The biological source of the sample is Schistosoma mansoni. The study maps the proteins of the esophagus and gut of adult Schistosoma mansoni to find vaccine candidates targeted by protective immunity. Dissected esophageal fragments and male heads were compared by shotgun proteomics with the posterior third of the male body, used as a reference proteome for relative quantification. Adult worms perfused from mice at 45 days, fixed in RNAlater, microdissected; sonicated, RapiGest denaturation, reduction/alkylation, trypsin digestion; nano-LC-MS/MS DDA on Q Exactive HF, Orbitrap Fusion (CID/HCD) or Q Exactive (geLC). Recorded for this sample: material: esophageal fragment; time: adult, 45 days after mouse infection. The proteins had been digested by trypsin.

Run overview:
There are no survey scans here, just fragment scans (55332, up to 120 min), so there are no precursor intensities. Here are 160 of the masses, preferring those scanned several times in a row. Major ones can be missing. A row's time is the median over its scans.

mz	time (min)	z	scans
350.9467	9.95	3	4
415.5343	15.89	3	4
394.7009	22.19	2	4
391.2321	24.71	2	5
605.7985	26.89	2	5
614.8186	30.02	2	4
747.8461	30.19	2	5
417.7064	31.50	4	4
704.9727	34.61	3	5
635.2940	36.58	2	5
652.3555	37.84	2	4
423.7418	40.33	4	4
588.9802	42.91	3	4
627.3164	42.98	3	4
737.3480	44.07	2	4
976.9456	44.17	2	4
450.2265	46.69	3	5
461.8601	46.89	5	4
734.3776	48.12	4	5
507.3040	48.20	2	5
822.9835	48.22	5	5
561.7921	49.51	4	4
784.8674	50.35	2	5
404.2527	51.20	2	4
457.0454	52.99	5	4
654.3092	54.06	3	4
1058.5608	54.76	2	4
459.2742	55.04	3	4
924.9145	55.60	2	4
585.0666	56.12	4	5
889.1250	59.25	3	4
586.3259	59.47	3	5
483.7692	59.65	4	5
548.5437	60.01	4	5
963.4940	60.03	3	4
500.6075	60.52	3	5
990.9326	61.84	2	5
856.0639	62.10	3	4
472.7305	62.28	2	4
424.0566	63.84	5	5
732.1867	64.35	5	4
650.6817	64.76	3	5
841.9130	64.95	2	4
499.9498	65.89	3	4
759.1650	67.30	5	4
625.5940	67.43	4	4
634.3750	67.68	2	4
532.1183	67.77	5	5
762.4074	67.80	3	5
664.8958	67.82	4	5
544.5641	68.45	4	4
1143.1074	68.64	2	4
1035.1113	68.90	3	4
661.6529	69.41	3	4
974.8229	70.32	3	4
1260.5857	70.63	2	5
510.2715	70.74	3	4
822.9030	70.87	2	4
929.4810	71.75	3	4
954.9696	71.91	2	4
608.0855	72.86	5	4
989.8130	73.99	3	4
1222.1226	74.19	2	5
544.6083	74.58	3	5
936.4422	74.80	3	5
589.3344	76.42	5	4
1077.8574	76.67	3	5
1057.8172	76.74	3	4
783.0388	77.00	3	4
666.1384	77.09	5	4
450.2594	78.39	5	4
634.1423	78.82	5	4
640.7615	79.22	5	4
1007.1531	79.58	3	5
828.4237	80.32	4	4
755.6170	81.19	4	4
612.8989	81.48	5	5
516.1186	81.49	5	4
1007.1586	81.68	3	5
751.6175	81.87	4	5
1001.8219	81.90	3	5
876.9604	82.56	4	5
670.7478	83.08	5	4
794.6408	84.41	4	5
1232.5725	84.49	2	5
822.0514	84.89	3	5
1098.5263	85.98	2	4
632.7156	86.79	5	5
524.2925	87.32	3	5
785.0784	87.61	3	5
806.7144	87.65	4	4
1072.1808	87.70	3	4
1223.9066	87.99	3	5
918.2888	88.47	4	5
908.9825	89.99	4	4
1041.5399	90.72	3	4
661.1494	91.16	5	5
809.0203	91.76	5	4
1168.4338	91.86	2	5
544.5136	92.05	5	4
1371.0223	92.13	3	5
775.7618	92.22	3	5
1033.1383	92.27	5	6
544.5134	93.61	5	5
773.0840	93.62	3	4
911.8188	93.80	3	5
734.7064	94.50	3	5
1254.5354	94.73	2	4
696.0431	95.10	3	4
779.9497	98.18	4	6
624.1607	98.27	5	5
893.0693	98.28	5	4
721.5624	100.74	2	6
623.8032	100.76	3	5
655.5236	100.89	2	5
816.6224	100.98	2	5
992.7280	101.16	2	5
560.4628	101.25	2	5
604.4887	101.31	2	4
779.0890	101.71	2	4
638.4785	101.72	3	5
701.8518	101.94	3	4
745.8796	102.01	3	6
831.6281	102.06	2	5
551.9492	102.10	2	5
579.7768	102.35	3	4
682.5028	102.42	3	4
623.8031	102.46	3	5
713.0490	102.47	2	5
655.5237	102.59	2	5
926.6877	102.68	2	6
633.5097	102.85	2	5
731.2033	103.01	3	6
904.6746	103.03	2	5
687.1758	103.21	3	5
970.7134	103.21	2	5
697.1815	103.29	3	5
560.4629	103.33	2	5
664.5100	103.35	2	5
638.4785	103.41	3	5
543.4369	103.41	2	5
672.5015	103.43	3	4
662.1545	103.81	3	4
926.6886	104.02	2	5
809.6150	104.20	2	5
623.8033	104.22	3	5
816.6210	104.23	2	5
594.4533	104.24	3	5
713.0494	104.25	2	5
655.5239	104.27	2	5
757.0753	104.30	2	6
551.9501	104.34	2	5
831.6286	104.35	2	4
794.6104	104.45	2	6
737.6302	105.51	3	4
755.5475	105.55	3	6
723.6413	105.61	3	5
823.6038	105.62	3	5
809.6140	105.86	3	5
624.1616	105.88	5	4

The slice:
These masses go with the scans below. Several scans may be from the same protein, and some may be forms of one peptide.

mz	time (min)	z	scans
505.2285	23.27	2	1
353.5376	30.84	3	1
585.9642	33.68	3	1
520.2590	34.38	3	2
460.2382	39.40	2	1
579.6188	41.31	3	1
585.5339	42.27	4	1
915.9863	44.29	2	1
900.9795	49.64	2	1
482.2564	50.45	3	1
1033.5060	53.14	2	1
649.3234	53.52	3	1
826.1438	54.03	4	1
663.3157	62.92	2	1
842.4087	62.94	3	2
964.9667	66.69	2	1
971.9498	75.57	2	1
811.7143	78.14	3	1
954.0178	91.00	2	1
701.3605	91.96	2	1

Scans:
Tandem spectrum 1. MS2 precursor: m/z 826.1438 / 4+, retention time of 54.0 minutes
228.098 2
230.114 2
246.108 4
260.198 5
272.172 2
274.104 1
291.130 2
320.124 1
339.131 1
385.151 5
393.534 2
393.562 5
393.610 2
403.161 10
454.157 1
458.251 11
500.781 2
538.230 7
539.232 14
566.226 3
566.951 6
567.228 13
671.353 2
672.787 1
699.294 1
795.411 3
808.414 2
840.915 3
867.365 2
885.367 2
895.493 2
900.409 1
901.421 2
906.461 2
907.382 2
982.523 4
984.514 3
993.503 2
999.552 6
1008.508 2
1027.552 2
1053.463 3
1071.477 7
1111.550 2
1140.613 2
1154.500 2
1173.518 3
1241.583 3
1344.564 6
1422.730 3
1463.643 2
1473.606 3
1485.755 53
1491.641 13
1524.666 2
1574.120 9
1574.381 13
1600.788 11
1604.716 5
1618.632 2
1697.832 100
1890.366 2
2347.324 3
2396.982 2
Proposed sequence: SGTSETGQHSVTN(+0.98)GFIPDGSNVESNLARPWR
Est. probability: 75%
Marked peaks: y15 = 1697.832, y13 = 1485.755, b15 = 1491.641, y3 = 458.251, y14 = 1600.788, b11 = 1071.477, b14 = 1344.564, y8 = 999.552, b16 = 1604.716, b3 = 246.108, y8-NH3 = 982.523, b11-H2O = 1053.463, b15-H2O = 1473.606, y15-NH3++ = 840.915, b12-H2O = 1154.500, y7-NH3 = 895.493, y11++ = 671.353, y9-NH3 = 1111.550, a15 = 1463.643, b3-H2O = 228.098, b9 = 885.367, b9-H2O = 867.365, internal-N(+0.98)GF = 320.124, b14++ = 672.787, internal-TN(+0.98)G = 274.104

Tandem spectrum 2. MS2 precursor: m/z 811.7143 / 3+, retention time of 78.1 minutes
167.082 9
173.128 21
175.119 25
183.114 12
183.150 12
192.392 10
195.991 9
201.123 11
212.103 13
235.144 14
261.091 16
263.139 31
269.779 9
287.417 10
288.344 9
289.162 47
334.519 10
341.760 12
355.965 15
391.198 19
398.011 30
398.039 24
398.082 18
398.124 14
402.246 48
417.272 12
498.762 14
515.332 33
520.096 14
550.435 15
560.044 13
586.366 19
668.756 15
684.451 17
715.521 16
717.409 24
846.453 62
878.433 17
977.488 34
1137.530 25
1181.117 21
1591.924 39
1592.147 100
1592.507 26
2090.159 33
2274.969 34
Proposed sequence: VYYPNAIESTASC(+57.02)MEMAIIGGR
Est. probability: 90%
Marked peaks: y8 = 846.453, y4 = 402.246, y3 = 289.162, y9 = 977.488, y5 = 515.332, b2 = 263.139, y1 = 175.119, y10 = 1137.530, y7 = 717.409, y6 = 586.366, a2 = 235.144

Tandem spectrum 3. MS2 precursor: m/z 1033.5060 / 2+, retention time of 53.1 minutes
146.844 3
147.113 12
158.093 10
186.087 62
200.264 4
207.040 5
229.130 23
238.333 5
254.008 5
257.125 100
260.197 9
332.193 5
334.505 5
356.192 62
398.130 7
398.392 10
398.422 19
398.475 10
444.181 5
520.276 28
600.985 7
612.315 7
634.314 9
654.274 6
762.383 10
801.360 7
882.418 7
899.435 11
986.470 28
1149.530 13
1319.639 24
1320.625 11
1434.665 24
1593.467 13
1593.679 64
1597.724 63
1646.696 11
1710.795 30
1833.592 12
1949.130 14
Proposed sequence: NAAVIYDGLYSHQNPFEK
Est. probability: 99%
Marked peaks: b3 = 257.125, y13 = 1597.724, b2 = 186.087, b4 = 356.192, y4 = 520.276, y8 = 986.470, y11 = 1319.639, y12 = 1434.665, a3 = 229.130, y9 = 1149.530, y1 = 147.113, y7 = 899.435, a2 = 158.093, y6 = 762.383, y5 = 634.314, y7-NH3 = 882.418

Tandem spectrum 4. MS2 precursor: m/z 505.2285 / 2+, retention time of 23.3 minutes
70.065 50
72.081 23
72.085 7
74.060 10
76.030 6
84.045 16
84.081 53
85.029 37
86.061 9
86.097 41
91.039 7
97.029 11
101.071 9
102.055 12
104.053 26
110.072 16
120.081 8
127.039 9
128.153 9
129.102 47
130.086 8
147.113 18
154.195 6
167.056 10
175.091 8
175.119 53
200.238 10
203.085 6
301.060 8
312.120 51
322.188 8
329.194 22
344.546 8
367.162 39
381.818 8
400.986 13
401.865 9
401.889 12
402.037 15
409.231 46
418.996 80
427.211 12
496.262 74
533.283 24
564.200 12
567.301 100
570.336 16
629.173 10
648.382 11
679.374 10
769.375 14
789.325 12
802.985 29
Proposed sequence: (-17.03)-QEAMASPHR
Est. probability: 99%
Marked peaks: y5 = 567.301, y4 = 496.262, y1 = 175.119, b3 = 312.120, immonium P = 70.065, y3 = 409.231, immonium M = 104.053, a1 = 84.045, immonium H = 110.072, y7 = 769.375, immonium E = 102.055, immonium Q = 101.071

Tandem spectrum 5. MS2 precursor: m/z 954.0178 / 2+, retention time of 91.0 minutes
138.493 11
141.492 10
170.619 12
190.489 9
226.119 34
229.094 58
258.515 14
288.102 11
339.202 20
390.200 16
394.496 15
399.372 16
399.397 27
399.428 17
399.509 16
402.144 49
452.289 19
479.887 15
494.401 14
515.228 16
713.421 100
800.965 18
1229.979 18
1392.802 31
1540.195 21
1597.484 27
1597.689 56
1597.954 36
Proposed sequence: (+42.01)-MNNLPQILIDPIINEK
Est. probability: 90%
Marked peaks: y6 = 713.421, b3 = 402.144, y12 = 1392.802, internal-LPQ = 339.202, internal-LPQI = 452.289, b4 = 515.228, y3 = 390.200, b2 = 288.102

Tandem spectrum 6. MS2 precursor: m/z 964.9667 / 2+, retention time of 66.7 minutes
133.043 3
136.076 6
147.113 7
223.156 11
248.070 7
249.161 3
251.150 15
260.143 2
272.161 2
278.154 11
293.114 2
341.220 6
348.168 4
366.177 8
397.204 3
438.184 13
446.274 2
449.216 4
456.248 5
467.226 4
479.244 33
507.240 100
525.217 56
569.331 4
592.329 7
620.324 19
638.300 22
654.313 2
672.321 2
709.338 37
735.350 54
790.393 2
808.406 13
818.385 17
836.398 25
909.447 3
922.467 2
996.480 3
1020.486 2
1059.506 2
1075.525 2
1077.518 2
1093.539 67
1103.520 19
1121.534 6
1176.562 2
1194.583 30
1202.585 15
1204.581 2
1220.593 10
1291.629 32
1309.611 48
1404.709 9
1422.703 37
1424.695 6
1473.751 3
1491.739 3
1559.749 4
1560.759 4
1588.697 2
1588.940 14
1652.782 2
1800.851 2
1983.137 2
Proposed sequence: C(+39.99)IIHLDTPSTVAISC(+57.02)MK
Est. probability: 70%
Marked peaks: b4 = 507.240, y10 = 1093.539, y4 = 525.217, b6 = 735.350, y12 = 1309.611, y13 = 1422.703, y6 = 709.338, a4 = 479.244, b12 = 1291.629, y11 = 1194.583, b7 = 836.398, y5 = 638.300, b10-H2O = 1103.520, b5 = 620.324, b7-H2O = 818.385, internal-IH = 251.150, b11-H2O = 1202.585, y7 = 808.406, y3 = 438.184, y2 = 278.154, internal-IH-CO = 223.156, b11 = 1220.593, b13 = 1404.709, internal-HLD = 366.177, y1 = 147.113, a5 = 592.329, internal-SC(+57.02) = 248.070, b10 = 1121.534, internal-PSTVA = 456.248, y14 isotope = 1560.759, b8++ = 467.226, y14 = 1559.749, internal-PSTVAI = 569.331, y8 = 909.447, immonium C(cam) = 133.043, b14-H2O = 1473.751, y9 = 996.480, b14 = 1491.739, y11-H2O = 1176.562, y10-H2O = 1075.525, y2-H2O = 260.143, y7-H2O = 790.393, b9 = 1020.486, internal-TVA = 272.161

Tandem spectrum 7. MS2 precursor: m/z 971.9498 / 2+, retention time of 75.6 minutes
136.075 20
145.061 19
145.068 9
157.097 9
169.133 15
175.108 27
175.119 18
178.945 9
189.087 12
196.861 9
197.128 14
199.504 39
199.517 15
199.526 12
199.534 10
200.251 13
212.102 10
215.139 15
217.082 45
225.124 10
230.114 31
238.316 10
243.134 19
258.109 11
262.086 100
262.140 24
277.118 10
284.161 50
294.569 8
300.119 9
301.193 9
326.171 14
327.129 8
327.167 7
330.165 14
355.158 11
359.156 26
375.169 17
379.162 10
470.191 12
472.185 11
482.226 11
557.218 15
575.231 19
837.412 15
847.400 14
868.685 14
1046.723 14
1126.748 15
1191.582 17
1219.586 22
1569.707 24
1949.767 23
Proposed sequence: TC(+57.02)IFETLSETQELESGV
Est. probability: 90%
Marked peaks: b2 = 262.086, y2 = 175.108, internal-ETQ = 359.156, y3 = 262.140, y11 = 1191.582, b3 = 375.169, b7-H2O = 847.400, internal-LSE = 330.165, y2-H2O = 157.097

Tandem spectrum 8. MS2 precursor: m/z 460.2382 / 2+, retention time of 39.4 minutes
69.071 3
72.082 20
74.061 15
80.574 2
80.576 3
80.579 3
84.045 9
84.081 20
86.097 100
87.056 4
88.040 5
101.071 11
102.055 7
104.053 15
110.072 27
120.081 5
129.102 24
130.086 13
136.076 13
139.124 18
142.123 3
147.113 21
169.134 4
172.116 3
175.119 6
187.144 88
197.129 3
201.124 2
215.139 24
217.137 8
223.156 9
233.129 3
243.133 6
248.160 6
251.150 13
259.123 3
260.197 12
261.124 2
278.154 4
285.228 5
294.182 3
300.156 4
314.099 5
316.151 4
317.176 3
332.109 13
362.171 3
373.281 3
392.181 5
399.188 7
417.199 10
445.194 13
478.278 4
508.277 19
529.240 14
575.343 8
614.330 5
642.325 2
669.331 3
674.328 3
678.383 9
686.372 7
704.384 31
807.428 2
Proposed sequence: HLYDIMK
Est. probability: 95%
Marked peaks: immonium L/I = 86.097, immonium H = 110.072, y1-H2O = 129.102, y1 = 147.113, immonium K-NH3 = 84.081, immonium M = 104.053, b4 = 529.240, immonium Y = 136.076, y1-NH3 = 130.086, b2 = 251.150, a2 = 223.156, a5 = 614.330, internal-LYD = 392.181, immonium D = 88.040, y2 = 278.154, y5 = 669.331, y2-NH3 = 261.124, b5 = 642.325

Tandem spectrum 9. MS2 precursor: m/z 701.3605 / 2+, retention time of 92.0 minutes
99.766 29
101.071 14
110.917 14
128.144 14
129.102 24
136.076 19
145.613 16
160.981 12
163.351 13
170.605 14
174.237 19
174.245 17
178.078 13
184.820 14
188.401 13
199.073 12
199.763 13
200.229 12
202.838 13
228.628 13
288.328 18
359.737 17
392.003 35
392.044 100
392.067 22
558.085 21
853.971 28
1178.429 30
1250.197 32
Proposed sequence: unknown

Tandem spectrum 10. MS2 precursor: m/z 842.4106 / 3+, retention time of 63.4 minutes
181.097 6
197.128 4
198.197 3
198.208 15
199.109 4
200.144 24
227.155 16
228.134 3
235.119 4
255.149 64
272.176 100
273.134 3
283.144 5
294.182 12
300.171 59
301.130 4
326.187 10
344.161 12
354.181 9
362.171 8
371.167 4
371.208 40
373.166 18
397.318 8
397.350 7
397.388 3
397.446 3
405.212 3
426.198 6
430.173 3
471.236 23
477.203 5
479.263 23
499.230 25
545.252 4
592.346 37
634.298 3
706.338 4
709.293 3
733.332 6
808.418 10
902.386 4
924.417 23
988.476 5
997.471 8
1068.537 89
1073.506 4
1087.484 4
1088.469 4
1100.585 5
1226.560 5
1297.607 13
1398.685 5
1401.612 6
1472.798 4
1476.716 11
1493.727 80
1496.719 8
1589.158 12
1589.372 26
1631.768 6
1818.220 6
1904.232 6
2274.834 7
Proposed sequence: WLAYPTYHPVNDPYTDLGQFK
Est. probability: 90%
Marked peaks: a2 = 272.176, y9 = 1068.537, y13 = 1493.727, b2 = 300.171, b3 = 371.208, y5 = 592.346, internal-PTYH = 499.230, y4 = 479.263, y11 = 1297.607, y2 = 294.182, internal-YPT-H2O = 344.161, y7 = 808.418, internal-YPT = 362.171, internal-PVND = 426.198, internal-PT-H2O = 181.097, internal-YH = 301.130, internal-HP = 235.119, internal-PT = 199.109, internal-PV = 197.128, y3-NH3 = 405.212, internal-YH-CO = 273.134

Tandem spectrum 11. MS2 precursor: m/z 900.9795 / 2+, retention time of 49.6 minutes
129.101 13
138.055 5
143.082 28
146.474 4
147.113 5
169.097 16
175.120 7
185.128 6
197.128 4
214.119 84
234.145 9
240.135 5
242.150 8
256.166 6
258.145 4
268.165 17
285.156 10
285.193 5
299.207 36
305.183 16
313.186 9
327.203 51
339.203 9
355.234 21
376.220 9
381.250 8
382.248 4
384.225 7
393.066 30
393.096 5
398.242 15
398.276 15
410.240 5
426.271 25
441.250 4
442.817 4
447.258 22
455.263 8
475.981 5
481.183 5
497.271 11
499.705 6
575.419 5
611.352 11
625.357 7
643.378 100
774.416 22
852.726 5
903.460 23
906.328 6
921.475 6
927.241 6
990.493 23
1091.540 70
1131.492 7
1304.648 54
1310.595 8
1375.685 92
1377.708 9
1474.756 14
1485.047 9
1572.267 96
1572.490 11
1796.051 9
Proposed sequence: AAALVAGGVTSEMPVAAASK
Est. probability: 99%
Marked peaks: y7 = 643.378, y15 = 1375.685, b3 = 214.119, y11 = 1091.540, y14 = 1304.648, b4 = 327.203, a4 = 299.207, b2 = 143.082, b5 = 426.271, y9 = 903.460, y10 = 990.493, y8 = 774.416, y5 = 447.258, internal-AALV = 355.234, internal-PVA = 268.165, y3 = 305.183, a5 = 398.276, y16 = 1474.756, y1-H2O = 129.101, b8 = 611.352, internal-PVAAAS = 497.271, internal-VAGG = 285.156, internal-VAAA = 313.186, y4 = 376.220, internal-PVAA = 339.203, y2 = 234.145, internal-VAA = 242.150, internal-AAL = 256.166, internal-AL = 185.128, y1 = 147.113, internal-GVT-H2O = 240.135, internal-PVAAA = 410.240, internal-GVT = 258.145, internal-PV = 197.128

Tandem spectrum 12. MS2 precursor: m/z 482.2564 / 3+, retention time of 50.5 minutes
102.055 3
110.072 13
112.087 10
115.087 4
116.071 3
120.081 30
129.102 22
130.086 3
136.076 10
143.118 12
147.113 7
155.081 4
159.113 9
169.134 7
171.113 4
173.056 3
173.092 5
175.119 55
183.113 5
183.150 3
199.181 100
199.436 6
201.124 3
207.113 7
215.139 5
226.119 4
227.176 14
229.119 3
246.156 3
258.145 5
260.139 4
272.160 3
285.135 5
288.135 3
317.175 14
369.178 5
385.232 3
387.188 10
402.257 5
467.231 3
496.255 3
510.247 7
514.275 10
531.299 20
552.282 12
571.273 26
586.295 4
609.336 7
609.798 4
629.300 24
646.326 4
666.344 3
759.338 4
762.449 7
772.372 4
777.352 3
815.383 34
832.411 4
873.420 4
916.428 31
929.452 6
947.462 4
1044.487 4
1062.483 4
Proposed sequence: LLDGLTWDEARR
Est. probability: 99%
Marked peaks: a2 = 199.181, y1 = 175.119, y6-NH3 = 815.383, y7-NH3 = 916.428, y5-NH3 = 629.300, y4 = 531.299, b2 = 227.176, y9++ = 552.282, internal-GL-CO = 143.118, internal-DGLT = 387.188, y4-NH3 = 514.275, immonium R-NH3 = 112.087, internal-LT = 215.139, y3 = 402.257, internal-TW-CO = 260.139, internal-GL = 171.113, y10++ = 609.798, y6 = 832.411, y5 = 646.326, internal-DG = 173.056, immonium E = 102.055, y3-NH3 = 385.232, internal-LD = 229.119, y11++ = 666.344, internal-TW = 288.135, internal-LD-CO = 201.124, internal-GLT = 272.160, y7++ = 467.231

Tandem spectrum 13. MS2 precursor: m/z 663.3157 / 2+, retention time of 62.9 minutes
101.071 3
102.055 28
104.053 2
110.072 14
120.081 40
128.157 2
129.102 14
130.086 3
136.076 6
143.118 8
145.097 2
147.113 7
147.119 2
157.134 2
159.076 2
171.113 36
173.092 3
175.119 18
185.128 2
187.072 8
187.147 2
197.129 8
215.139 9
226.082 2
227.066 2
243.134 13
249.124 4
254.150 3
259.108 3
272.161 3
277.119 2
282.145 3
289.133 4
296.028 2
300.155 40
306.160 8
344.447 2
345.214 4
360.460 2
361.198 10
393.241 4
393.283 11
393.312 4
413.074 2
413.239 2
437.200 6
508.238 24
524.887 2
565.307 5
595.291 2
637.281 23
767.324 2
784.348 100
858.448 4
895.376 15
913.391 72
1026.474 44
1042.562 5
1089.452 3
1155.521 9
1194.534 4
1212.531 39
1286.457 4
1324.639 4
Proposed sequence: LGELEFEAMMR
Est. probability: 99%
Marked peaks: y6 = 784.348, y7 = 913.391, y8 = 1026.474, b3 = 300.155, immonium F = 120.081, y10 = 1212.531, b2 = 171.113, immonium E = 102.055, y4 = 508.238, y5 = 637.281, y1 = 175.119, y7-H2O = 895.376, internal-EL = 243.134, internal-EL-CO = 215.139, y9 = 1155.521, y2 = 306.160, internal-GE = 187.072, a2 = 143.118, y3 = 437.200, internal-EF-CO = 249.124, y10-H2O = 1194.534, y2-NH3 = 289.133, a3 = 272.161, internal-EF-H2O = 259.108, b3-H2O = 282.145, b4 = 413.239, y6-NH3 = 767.324, internal-EF = 277.119, immonium M = 104.053, internal-GE-CO = 159.076

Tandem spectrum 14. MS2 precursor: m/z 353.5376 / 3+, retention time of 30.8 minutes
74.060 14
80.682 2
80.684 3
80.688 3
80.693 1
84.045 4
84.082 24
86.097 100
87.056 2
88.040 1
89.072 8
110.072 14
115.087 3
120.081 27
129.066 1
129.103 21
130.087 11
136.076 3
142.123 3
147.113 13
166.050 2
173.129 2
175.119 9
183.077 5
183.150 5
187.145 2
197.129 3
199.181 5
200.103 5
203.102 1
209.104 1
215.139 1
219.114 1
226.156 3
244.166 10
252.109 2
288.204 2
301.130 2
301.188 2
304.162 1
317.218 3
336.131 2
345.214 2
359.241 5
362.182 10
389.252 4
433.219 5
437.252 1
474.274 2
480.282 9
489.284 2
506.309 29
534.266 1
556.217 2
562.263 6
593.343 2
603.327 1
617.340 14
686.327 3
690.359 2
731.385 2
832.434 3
Proposed sequence: ILTNHYGLK
Est. probability: 99%
Marked peaks: immonium L/I = 86.097, immonium K-NH3 = 84.082, y1-H2O = 129.103, y1++ = 74.060, y5 = 617.340, immonium H = 110.072, y1 = 147.113, y1-NH3 = 130.087, y4 = 480.282, a2 = 199.181, y3 = 317.218, y7 = 832.434, immonium Y = 136.076, internal-LT-H2O = 197.129, immonium N = 87.056, y6 = 731.385, internal-LT-CO = 187.145, internal-HY = 301.130, internal-NH = 252.109, internal-LT = 215.139

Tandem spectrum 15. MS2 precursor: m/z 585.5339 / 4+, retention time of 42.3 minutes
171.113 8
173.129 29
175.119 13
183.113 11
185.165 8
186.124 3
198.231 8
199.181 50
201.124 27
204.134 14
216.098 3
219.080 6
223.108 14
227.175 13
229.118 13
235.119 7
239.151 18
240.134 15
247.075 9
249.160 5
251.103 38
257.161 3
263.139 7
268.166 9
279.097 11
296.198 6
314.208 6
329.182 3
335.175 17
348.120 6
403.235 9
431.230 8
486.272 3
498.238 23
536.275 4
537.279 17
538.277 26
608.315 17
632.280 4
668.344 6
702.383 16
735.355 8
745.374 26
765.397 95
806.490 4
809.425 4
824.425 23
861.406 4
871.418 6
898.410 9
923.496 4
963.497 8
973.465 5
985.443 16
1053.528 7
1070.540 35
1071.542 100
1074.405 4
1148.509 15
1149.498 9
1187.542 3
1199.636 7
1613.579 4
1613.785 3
Proposed sequence: IDYSYTERPHNPTPGIYMGK
Est. probability: 90%
Marked peaks: y7 = 765.397, a2 = 201.124, y4 = 498.238, y3 = 335.175, y2 = 204.134, b2 = 229.118, internal-PGI = 268.166, internal-PGIY = 431.230, y9 = 963.497, y6 = 668.344, y2-H2O = 186.124

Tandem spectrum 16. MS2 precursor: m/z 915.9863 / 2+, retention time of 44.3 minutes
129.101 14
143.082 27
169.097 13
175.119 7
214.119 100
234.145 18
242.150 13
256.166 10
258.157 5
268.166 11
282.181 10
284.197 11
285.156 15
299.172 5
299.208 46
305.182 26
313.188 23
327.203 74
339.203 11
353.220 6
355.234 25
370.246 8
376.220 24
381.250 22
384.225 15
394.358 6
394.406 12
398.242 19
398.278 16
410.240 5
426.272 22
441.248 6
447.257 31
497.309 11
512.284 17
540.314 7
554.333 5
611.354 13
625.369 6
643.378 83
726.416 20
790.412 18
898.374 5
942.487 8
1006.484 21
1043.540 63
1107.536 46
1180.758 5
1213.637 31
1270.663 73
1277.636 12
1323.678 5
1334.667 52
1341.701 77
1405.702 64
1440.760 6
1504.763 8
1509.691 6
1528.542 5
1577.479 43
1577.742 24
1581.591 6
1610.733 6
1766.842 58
Proposed sequence: not identified

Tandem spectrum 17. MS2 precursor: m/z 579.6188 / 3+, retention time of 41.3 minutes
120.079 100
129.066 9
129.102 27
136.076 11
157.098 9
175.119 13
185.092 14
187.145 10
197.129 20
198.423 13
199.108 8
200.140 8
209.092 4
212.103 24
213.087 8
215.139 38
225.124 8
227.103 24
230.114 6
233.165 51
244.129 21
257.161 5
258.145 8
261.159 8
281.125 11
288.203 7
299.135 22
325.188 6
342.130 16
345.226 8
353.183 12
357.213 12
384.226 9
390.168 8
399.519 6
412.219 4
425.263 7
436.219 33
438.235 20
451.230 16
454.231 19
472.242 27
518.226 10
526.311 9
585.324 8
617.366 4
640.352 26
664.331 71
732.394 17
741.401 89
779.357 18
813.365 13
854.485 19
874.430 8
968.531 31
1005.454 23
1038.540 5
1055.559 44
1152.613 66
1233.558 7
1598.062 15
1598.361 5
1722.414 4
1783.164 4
Proposed sequence: unassigned

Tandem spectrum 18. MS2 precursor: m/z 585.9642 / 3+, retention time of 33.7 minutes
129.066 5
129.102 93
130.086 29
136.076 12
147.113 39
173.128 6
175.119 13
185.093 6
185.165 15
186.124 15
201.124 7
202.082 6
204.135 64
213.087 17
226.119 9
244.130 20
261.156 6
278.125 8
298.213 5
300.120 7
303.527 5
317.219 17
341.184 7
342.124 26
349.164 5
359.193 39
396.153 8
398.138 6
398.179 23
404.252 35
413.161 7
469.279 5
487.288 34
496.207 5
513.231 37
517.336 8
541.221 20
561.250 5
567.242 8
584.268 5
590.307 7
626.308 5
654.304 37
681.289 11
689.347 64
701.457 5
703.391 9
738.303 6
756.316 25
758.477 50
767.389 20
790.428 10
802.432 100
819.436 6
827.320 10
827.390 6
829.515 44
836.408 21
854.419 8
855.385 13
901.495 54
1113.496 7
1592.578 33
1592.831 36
Proposed sequence: PDSNVAN(+0.98)GVVLSDKPDK
Est. probability: 90%
Marked peaks: y7 = 802.432, y1-H2O = 129.102, y6 = 689.347, y8 = 901.495, y1 = 147.113, y3 = 359.193, b5 = 513.231, y4 = 487.288, y1-NH3 = 130.086, b8 = 756.316, y2-H2O = 244.130, b2 = 213.087, b9 = 855.385, b7-H2O = 681.289, b4-H2O = 396.153, b6-NH3 = 567.242, internal-LS = 201.124, b3 = 300.120, y3-H2O = 341.184, internal-LS-CO = 173.128, a9 = 827.390, b8-H2O = 738.303, a2 = 185.093, internal-SN = 202.082, b5-NH3 = 496.207, y4-H2O = 469.279, b6 = 584.268

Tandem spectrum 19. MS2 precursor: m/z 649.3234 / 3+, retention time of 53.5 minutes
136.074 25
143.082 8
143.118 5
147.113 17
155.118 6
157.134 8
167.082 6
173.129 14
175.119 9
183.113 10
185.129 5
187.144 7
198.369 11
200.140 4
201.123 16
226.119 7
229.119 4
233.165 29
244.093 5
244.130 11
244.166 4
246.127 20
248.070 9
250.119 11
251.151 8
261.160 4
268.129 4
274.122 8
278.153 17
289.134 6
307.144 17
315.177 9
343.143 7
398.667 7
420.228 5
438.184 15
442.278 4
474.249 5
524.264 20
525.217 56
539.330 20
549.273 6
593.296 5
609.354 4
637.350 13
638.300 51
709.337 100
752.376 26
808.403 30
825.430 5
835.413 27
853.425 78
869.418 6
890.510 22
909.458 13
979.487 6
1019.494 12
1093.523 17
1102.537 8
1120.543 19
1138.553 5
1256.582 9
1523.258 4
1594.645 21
Proposed sequence: C(+57.02)IIHLDTPSTVAISC(+57.02)MK
Est. probability: 99%
Marked peaks: y6 = 709.337, b7 = 853.425, y4 = 525.217, y5 = 638.300, y7 = 808.403, b7-H2O = 835.413, b6 = 752.376, b4 = 524.264, a2 = 246.127, b10-H2O = 1120.543, y2 = 278.153, y1 = 147.113, internal-TV = 201.123, y3 = 438.184, internal-TV-CO = 173.129, b5 = 637.350, y8 = 909.458, b9-H2O = 1019.494, internal-TV-H2O = 183.113, internal-SC(+57.02) = 248.070, b2 = 274.122, internal-IH = 251.151, internal-AI-CO = 157.134, b10 = 1138.553, internal-AI = 185.129, a7 = 825.430, a5 = 609.354, internal-LD = 229.119

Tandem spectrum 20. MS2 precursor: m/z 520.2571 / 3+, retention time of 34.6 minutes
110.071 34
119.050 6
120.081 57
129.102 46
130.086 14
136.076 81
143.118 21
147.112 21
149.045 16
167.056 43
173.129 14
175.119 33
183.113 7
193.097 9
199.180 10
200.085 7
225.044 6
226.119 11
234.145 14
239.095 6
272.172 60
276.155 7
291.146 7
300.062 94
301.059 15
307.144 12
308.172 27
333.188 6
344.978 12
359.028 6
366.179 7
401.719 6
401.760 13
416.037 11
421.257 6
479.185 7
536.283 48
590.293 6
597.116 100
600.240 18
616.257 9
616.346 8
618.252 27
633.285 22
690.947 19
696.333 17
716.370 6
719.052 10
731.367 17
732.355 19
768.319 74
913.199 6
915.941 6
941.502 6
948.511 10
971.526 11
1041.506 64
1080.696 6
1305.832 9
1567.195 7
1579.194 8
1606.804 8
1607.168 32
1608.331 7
Proposed sequence: HSETYPIDSPVTGR
Est. probability: 90%
Marked peaks: immonium Y = 136.076, immonium H = 110.071, y1 = 175.119, b5 = 618.252, b5-H2O = 600.240, y7 = 731.367, y6 = 616.346, y9 = 941.502, y3 = 333.188

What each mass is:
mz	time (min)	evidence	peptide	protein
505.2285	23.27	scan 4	(-17.03)-QEAMASPHR	Adducin related protein (A0A3Q0KCL7)
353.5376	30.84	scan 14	ILTNHYGLK	UBA domain-containing protein (A0A5K4FD85)
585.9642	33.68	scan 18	PDSNVAN(+0.98)GVVLSDKPDK	Adducin related protein (A0A3Q0KCL7)
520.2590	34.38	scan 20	HSETYPIDSPVTGR	Adducin related protein (A0A3Q0KCL7)
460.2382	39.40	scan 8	HLYDIMK	Transformer-2-related (G4VMJ2)
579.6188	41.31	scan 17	unknown	-
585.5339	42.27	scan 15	IDYSYTERPHNPTPGIYMGK	Transformer-2-related (G4VMJ2)
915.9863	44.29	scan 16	unknown	-
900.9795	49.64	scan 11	AAALVAGGVTSEMPVAAASK	Adducin related protein (A0A3Q0KCL7)
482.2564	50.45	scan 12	LLDGLTWDEARR	Adducin related protein (A0A3Q0KCL7)
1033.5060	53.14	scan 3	NAAVIYDGLYSHQNPFEK	Adducin related protein (A0A3Q0KCL7)
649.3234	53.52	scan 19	C(+57.02)IIHLDTPSTVAISC(+57.02)MK	Adducin related protein (A0A3Q0KCL7)
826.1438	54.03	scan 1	SGTSETGQHSVTN(+0.98)GFIPDGSNVESNLARPWR (uncertain)	Adducin related protein (A0A3Q0KCL7), if the peptide is right
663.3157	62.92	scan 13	LGELEFEAMMR	Adducin related protein (A0A3Q0KCL7)
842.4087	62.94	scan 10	WLAYPTYHPVNDPYTDLGQFK	Prenylcys_lyase domain-containing protein (A0A3Q0KKU2)
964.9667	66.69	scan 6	C(+39.99)IIHLDTPSTVAISC(+57.02)MK (uncertain)	Adducin related protein (A0A3Q0KCL7), if the peptide is right
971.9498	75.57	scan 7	TC(+57.02)IFETLSETQELESGV	Velvet domain-containing protein (A0A3Q0KPJ5)
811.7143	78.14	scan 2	VYYPNAIESTASC(+57.02)MEMAIIGGR	Prenylcys_lyase domain-containing protein (A0A3Q0KKU2)
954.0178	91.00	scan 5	(+42.01)-MNNLPQILIDPIINEK	Velvet domain-containing protein (A0A3Q0KPJ5)
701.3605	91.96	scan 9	unknown	-

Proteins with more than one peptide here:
- Scans 2 and 10: 2 peptides of Prenylcys_lyase domain-containing protein (A0A3Q0KKU2). These scans cover residues 419-439 and 444-465 of its 498 residues.
- Scans 3, 4, 11, 12, 13, 18, 19 and 20: 8 peptides of Adducin related protein (A0A3Q0KCL7). These scans cover residues 2-18, 230-246, 420-430, 445-453, 628-639, 653-672, 681-698 and 785-798 of its 848 residues. Scans 1 and 6 may belong here too.
- Scans 5 and 7: 2 peptides of Velvet domain-containing protein (A0A3Q0KPJ5). These scans cover residues 1-16 and 270-286 of its 286 residues.
- Scans 8 and 15: 2 peptides of Transformer-2-related (G4VMJ2). These scans cover residues 133-139 and 192-211 of its 327 residues.